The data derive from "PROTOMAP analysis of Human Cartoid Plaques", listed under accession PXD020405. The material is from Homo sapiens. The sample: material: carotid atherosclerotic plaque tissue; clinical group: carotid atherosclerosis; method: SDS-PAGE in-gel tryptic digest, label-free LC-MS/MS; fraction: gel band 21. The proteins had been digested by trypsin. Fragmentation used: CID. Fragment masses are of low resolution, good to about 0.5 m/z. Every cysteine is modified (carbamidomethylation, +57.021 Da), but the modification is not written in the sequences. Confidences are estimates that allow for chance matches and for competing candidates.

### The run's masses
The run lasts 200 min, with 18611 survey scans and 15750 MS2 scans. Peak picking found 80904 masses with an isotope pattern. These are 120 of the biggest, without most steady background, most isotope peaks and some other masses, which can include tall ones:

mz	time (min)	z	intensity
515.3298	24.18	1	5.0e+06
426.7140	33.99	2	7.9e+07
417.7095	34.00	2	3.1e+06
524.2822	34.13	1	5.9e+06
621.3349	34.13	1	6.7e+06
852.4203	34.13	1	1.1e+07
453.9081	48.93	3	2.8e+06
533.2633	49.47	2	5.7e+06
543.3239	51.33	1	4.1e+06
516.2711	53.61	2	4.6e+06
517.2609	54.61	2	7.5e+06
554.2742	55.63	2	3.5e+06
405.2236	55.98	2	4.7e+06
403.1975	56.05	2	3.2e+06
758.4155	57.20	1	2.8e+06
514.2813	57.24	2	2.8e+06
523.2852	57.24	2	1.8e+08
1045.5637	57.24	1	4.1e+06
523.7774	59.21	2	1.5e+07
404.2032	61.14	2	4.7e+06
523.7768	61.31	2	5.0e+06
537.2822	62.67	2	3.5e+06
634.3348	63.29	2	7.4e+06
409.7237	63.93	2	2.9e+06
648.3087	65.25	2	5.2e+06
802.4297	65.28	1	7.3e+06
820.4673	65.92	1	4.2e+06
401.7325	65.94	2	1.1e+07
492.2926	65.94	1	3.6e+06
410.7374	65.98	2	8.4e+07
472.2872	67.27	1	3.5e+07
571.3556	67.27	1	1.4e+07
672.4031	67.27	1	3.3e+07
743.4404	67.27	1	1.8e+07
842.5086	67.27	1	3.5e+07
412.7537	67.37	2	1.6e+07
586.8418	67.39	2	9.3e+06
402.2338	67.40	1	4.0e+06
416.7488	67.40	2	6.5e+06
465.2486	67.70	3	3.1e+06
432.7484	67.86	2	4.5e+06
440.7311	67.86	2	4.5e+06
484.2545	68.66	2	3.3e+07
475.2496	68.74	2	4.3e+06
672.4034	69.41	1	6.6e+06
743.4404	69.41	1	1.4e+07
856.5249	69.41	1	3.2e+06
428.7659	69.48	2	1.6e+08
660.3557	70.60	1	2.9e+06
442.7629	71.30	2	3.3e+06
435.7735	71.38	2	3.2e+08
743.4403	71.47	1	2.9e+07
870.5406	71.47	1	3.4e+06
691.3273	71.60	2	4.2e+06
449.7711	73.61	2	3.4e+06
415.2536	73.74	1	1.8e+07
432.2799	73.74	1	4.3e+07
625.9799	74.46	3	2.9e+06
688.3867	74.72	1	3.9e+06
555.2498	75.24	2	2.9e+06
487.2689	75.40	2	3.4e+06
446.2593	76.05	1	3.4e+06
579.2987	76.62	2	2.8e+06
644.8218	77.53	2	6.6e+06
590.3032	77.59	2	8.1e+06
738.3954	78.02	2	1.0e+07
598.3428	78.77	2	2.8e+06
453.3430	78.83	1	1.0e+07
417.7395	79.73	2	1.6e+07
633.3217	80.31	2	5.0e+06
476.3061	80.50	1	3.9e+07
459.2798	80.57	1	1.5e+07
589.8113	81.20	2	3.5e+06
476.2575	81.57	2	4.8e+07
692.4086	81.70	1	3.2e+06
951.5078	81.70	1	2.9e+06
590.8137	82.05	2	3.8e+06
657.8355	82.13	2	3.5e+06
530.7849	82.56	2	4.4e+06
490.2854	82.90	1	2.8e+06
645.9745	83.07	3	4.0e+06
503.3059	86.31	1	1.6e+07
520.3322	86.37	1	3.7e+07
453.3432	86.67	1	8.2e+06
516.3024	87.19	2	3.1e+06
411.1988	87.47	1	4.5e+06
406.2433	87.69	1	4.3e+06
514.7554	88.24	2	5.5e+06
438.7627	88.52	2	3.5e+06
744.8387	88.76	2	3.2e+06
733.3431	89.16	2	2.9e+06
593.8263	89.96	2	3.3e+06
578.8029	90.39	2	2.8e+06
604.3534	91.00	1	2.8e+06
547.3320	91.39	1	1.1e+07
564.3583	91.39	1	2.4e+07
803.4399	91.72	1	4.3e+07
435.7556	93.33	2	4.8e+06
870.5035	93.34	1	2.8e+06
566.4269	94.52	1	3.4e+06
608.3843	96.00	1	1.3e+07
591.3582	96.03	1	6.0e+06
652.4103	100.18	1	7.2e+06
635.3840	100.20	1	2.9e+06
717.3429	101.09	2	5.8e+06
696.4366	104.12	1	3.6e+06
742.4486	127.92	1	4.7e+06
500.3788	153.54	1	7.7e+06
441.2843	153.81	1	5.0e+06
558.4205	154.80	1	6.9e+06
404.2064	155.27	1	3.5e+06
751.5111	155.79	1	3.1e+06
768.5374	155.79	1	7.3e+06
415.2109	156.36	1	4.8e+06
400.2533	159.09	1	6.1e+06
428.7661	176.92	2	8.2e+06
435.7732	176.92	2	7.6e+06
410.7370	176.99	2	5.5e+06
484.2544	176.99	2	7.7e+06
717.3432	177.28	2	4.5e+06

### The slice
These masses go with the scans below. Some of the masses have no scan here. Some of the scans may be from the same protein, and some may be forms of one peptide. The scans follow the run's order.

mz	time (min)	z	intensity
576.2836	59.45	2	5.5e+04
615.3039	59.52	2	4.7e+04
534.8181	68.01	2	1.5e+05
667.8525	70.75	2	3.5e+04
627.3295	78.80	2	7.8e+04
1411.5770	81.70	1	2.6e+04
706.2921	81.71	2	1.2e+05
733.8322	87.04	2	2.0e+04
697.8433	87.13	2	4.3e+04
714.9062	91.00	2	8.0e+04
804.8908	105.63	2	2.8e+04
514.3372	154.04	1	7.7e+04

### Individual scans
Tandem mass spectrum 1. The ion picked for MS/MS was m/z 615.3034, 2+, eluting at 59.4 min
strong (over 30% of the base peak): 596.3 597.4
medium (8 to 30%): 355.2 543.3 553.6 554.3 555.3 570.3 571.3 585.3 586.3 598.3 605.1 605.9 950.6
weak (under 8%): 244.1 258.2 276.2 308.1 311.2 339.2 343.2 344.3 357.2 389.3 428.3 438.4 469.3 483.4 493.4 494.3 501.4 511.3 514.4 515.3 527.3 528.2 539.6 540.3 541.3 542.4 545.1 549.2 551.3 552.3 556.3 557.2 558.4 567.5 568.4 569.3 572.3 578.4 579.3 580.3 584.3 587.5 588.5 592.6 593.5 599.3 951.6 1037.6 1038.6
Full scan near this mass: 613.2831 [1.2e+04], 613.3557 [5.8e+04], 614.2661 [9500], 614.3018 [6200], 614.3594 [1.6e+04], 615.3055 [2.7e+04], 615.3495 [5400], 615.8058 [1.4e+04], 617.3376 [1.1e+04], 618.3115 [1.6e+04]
Top candidate: no confident match

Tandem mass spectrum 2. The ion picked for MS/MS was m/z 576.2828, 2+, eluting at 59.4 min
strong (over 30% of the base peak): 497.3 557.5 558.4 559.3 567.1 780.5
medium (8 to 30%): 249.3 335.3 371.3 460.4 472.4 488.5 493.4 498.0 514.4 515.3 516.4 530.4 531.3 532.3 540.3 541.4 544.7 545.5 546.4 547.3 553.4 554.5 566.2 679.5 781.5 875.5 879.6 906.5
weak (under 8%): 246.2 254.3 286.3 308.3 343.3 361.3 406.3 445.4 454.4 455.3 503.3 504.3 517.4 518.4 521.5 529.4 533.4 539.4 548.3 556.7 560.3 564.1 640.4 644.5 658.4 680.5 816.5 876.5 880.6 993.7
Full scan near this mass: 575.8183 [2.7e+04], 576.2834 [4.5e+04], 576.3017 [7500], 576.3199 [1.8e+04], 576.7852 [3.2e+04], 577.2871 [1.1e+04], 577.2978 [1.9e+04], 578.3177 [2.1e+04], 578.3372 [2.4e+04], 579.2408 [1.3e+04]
Top candidate: SASN(+0.98)M(+15.99)AIVDVK (0.60); or another sequence or form (0.40)
From: Alpha-2-macroglobulin (A2M, P01023), if the peptide is right
Identified fragments: 460.4 (y4), 497.3 (y9 2+), 567.1 (precursor-H2O 2+), 644.5 (y6), 906.5 (y8 or b9), 993.7 (y9)

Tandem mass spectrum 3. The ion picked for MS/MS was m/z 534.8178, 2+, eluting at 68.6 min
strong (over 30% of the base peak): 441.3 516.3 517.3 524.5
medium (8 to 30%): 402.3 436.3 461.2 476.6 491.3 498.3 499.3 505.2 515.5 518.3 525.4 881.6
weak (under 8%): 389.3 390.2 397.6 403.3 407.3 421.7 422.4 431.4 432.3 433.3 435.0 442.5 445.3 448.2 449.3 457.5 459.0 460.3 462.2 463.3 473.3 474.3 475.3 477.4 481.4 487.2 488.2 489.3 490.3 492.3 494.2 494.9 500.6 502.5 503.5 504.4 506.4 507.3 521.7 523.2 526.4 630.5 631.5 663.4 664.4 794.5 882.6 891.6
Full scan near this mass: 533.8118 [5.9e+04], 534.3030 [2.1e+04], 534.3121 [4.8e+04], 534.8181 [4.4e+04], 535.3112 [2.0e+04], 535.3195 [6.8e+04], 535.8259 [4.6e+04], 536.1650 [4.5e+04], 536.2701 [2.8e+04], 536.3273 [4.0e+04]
Top candidate: LAVHEKNVR isolated at M+3 (0.90)
From: Autophagy-related protein 13 (ATG13, O75143)
Identified fragments: 441.3 (y7 2+), 499.3 (y4-NH3), 516.3 (y4), 524.5 (precursor-H2O 2+), 881.6 (y7), 882.6 (y7 iso1), 891.6 (b8)

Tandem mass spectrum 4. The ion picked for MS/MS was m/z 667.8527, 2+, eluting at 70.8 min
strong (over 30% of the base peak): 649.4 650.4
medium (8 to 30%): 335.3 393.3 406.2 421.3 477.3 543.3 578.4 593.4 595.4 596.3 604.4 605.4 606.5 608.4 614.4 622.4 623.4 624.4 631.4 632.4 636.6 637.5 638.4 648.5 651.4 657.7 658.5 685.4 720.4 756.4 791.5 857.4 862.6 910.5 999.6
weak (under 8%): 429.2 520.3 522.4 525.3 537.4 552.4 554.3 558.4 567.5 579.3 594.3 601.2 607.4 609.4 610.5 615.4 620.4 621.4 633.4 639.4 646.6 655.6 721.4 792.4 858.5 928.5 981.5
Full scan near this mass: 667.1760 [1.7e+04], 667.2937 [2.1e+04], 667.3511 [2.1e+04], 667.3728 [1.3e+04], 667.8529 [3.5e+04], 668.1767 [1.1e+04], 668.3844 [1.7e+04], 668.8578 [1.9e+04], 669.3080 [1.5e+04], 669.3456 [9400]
Top candidate: EAAEAGRKQFAR isolated at M+1 (0.40); or another sequence or form (0.60)
From: Unconventional myosin-XVIIIa (MYO18A, Q92614), if the peptide is right
Identified fragments: 393.3 (y3), 567.5 (y10 2+), 631.4 (y5-H2O), 632.4 (y5-NH3), 633.4 (y5-NH3 iso1), 649.4 (y5), 658.5 (precursor-H2O 2+), 685.4 (b7), 862.6 (y7)

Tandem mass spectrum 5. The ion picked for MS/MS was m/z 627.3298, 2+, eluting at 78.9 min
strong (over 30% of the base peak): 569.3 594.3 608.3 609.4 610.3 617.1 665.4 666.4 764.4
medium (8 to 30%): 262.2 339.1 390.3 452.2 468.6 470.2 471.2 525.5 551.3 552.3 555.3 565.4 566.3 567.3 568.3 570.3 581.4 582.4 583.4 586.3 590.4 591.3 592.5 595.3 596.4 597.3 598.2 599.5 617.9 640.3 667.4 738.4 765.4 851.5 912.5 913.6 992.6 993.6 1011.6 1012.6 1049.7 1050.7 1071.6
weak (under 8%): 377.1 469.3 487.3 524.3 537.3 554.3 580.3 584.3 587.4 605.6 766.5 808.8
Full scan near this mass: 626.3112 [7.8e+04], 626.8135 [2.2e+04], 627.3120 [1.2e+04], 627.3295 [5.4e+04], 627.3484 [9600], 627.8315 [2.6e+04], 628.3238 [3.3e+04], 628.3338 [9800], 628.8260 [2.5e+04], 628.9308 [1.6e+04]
Top candidate: NQVFLFKDDK (0.90)
From: Macrophage metalloelastase (MMP12, P39900)
Identified fragments: 262.2 (y2), 377.1 (y3), 487.3 (y4-H2O), 554.3 (b9 2+), 912.5 (y7), 913.6 (y7 iso1), 992.6 (b8), 993.6 (b8 iso1), 1011.6 (y8)

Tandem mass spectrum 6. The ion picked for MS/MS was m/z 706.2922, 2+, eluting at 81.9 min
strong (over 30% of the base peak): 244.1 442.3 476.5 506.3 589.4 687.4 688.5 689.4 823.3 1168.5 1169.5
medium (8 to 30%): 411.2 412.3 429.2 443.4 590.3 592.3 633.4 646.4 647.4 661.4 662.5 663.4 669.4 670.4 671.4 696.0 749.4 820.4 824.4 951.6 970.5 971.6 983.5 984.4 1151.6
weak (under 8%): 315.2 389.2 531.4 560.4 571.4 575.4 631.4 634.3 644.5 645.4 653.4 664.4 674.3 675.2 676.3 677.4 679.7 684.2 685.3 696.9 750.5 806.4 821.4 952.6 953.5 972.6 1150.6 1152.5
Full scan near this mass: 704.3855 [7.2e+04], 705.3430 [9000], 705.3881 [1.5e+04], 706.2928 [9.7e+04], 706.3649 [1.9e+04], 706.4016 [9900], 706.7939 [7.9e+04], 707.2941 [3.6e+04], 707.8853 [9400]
Top candidate: QWNYACM(+15.99)PTPQ (0.99)
From: Dermatopontin (DPT, Q07507)
Identified fragments: 244.1 (y2), 315.2 (b2), 411.2 (b3-H2O), 429.2 (b3), 442.3 (y4), 443.4 (y4 iso1), 571.4 (y5-H2O), 575.4 (b4-NH3), 589.4 (y5), 590.3 (y5 iso1), 592.3 (b4), 646.4 (b5-NH3), 663.4 (b5), 664.4 (b5 iso1), 749.4 (y6), 750.5 (y6 iso1), 806.4 (b6-NH3), 820.4 (y7), 821.4 (y7 iso1), 823.3 (b6), 824.4 (b6 iso1), 970.5 (b7), 971.6 (b7 iso1), 983.5 (y8), 984.4 (y8 iso1), 1150.6 (b9-H2O), 1151.6 (b9-NH3), 1152.5 (b9-NH3 iso1), 1168.5 (b9), 1169.5 (b9 iso1)

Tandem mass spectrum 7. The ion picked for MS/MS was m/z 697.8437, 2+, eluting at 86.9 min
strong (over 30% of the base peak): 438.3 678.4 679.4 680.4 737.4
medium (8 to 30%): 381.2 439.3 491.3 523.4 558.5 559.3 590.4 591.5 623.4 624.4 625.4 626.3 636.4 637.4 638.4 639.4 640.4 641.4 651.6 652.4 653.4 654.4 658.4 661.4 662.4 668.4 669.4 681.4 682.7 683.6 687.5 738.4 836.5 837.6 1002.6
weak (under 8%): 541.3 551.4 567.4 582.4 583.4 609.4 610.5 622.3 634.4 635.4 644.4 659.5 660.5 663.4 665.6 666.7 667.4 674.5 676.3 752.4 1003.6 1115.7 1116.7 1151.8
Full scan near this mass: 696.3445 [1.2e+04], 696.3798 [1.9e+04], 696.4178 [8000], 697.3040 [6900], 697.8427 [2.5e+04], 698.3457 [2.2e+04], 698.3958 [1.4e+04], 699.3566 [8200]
Top candidate: NEDSLVFVQTDK (0.90)
From: Alpha-2-macroglobulin (A2M, P01023)
Identified fragments: 491.3 (y4), 541.3 (b5-H2O), 559.3 (b5), 590.4 (y5), 640.4 (b6-H2O), 658.4 (b6), 659.5 (b6 iso1), 737.4 (y6), 738.4 (y6 iso1), 836.5 (y7), 837.6 (y7 iso1)

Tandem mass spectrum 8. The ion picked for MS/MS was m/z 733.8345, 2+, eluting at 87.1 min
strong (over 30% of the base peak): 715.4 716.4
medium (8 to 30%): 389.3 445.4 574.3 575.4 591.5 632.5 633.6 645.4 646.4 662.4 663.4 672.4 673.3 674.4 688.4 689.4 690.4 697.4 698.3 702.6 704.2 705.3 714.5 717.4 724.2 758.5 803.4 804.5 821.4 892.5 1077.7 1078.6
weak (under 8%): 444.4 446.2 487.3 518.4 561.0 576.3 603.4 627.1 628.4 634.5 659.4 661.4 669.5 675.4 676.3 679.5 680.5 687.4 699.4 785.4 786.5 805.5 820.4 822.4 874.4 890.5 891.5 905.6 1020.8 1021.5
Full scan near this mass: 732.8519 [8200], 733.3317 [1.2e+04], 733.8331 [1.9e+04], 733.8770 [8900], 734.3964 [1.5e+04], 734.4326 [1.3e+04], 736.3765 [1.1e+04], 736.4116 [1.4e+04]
Top candidate: AEM(+15.99)ADQ(+0.98)ASAWLTR (0.85); or another sequence or form (0.15)
From: Complement C4-A (C4A, P0C0L4)
Identified fragments: 389.3 (y3), 575.4 (y4), 576.3 (y4 iso1), 628.4 (y5-H2O), 646.4 (y5), 715.4 (y6-H2O), 803.4 (b8-H2O), 804.5 (y7), 805.5 (y7 iso1), 821.4 (b8), 822.4 (b8 iso1), 874.4 (b9-H2O)

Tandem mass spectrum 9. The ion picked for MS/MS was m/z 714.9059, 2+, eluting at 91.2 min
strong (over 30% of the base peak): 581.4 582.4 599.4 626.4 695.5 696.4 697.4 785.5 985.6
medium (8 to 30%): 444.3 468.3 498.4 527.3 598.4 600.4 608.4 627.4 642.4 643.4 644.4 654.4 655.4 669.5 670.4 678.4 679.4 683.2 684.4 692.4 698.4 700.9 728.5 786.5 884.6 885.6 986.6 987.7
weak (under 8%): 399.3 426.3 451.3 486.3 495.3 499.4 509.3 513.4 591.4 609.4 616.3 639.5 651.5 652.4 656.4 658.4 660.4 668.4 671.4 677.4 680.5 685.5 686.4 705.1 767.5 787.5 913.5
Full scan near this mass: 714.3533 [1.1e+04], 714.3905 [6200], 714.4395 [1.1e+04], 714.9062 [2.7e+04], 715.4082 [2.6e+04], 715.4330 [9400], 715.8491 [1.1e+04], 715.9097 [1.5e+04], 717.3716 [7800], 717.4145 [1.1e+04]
Top candidate: no confident match

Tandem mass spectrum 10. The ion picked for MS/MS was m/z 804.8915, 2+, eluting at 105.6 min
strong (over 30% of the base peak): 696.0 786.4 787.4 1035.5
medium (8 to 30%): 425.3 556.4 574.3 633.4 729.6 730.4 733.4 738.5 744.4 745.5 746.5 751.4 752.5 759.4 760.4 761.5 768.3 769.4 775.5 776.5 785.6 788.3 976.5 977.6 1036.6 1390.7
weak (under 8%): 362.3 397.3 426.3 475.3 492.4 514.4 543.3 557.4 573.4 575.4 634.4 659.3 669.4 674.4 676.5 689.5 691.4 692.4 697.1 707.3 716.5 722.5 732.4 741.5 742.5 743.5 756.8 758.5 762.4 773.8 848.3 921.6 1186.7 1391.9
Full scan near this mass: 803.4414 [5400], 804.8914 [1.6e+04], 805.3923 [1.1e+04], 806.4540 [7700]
Top candidate: IYPTVNCQPLGM(+15.99)IS (0.99)
From: Kininogen-1 (KNG1, P01042)
Identified fragments: 475.3 (b4), 556.4 (b5-H2O), 574.3 (b5), 575.4 (b5 iso1), 633.4 (y6), 634.4 (y6 iso1), 743.5 (y7-H2O), 744.4 (y7-NH3), 761.5 (y7), 762.4 (y7 iso1), 848.3 (b7), 921.6 (y8), 976.5 (b8), 977.6 (b8 iso1), 1035.5 (y9), 1036.6 (y9 iso1), 1186.7 (b10), 1390.7 (b12), 1391.9 (b12 iso1)

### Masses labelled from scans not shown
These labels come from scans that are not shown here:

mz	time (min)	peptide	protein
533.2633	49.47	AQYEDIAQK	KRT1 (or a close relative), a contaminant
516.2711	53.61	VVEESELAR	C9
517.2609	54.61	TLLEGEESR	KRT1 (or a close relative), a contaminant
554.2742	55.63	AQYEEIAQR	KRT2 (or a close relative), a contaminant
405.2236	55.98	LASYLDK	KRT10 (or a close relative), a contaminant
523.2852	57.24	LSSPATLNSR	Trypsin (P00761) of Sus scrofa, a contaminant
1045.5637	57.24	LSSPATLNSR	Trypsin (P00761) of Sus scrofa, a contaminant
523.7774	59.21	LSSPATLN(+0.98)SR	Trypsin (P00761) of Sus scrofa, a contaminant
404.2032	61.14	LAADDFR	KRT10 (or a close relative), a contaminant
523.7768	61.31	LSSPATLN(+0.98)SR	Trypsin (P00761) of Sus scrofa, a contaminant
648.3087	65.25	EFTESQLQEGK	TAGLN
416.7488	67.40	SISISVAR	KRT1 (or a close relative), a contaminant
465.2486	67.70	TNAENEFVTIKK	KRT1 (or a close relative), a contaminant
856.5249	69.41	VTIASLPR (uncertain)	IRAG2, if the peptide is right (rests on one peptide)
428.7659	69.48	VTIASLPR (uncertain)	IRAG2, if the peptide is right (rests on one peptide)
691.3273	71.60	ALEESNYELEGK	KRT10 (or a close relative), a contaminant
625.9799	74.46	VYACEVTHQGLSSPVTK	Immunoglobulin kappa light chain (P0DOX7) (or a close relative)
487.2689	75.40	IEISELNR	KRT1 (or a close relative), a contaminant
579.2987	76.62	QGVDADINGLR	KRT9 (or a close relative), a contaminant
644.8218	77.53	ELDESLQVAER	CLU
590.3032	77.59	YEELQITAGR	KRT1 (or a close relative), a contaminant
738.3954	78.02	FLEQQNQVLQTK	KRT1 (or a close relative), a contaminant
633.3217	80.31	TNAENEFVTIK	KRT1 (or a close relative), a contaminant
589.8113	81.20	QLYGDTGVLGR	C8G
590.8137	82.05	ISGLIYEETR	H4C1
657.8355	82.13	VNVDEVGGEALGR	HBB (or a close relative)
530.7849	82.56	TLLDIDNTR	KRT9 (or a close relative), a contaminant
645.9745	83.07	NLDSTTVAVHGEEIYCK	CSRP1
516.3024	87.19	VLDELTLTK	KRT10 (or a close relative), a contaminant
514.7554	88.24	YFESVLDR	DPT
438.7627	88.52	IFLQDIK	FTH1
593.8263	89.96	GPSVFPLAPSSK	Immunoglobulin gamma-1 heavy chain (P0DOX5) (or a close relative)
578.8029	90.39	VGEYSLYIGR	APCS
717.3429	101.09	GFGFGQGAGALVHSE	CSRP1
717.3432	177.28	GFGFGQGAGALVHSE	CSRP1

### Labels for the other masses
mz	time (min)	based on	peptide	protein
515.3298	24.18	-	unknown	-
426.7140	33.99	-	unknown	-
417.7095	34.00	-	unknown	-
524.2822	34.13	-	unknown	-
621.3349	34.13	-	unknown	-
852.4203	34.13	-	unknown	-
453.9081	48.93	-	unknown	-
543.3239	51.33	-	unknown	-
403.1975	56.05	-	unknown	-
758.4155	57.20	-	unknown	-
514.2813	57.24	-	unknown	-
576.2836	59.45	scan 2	SASN(+0.98)M(+15.99)AIVDVK (uncertain)	A2M, if the peptide is right
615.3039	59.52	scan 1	unknown	-
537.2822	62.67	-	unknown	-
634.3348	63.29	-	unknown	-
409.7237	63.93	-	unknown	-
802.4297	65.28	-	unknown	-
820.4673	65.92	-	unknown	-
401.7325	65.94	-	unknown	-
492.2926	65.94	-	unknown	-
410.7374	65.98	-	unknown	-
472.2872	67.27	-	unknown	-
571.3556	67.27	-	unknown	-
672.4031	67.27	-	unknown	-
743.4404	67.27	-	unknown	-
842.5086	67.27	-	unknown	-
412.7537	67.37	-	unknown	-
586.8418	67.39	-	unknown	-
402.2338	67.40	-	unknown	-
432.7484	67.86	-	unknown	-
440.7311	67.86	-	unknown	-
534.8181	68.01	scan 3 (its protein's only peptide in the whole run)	LAVHEKNVR isolated at M+3	ATG13 (rests on one peptide)
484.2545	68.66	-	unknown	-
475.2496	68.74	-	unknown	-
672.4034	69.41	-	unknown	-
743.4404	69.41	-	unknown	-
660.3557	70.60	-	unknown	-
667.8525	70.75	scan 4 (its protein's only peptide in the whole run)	EAAEAGRKQFAR isolated at M+1 (only a guess)	MYO18A, if the peptide is right (rests on one peptide)
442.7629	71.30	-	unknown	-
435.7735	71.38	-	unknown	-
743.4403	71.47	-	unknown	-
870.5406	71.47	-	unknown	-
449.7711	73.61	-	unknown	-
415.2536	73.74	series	likely an ethoxylated polymer, in a series 44.026 Da apart in neutral mass	-
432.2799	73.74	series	likely an ethoxylated polymer, in a series 44.026 Da apart in neutral mass	-
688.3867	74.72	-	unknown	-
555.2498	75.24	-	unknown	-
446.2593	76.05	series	likely an ethoxylated polymer, in a series 44.026 Da apart in neutral mass	-
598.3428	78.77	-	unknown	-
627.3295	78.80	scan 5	NQVFLFKDDK	MMP12
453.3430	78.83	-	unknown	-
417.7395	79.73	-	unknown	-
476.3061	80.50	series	likely an ethoxylated polymer, in a series 44.026 Da apart in neutral mass	-
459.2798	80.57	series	likely an ethoxylated polymer, in a series 44.026 Da apart in neutral mass	-
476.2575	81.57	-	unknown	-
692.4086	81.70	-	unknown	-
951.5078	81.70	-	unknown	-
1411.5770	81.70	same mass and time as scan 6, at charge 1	QWNYACM(+15.99)PTPQ	DPT
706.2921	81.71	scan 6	QWNYACM(+15.99)PTPQ	DPT
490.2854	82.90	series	likely an ethoxylated polymer, in a series 44.026 Da apart in neutral mass	-
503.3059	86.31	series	likely an ethoxylated polymer, in a series 44.026 Da apart in neutral mass	-
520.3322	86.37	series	likely an ethoxylated polymer, in a series 44.026 Da apart in neutral mass	-
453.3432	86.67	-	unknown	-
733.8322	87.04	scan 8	AEM(+15.99)ADQ(+0.98)ASAWLTR	C4A
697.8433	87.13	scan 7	NEDSLVFVQTDK	A2M
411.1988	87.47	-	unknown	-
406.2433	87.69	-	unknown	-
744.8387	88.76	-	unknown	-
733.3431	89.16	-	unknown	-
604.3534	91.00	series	likely an ethoxylated polymer, in a series 44.026 Da apart in neutral mass	-
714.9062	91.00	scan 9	unknown	-
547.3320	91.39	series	likely an ethoxylated polymer, in a series 44.026 Da apart in neutral mass	-
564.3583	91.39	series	likely an ethoxylated polymer, in a series 44.026 Da apart in neutral mass	-
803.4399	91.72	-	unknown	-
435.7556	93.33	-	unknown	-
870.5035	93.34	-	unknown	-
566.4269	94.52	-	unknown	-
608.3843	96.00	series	likely an ethoxylated polymer, in a series 44.026 Da apart in neutral mass	-
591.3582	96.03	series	likely an ethoxylated polymer, in a series 44.026 Da apart in neutral mass	-
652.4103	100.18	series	likely an ethoxylated polymer, in a series 44.026 Da apart in neutral mass	-
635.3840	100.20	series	likely an ethoxylated polymer, in a series 44.026 Da apart in neutral mass	-
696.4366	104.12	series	likely an ethoxylated polymer, in a series 44.026 Da apart in neutral mass	-
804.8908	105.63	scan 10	IYPTVNCQPLGM(+15.99)IS	KNG1
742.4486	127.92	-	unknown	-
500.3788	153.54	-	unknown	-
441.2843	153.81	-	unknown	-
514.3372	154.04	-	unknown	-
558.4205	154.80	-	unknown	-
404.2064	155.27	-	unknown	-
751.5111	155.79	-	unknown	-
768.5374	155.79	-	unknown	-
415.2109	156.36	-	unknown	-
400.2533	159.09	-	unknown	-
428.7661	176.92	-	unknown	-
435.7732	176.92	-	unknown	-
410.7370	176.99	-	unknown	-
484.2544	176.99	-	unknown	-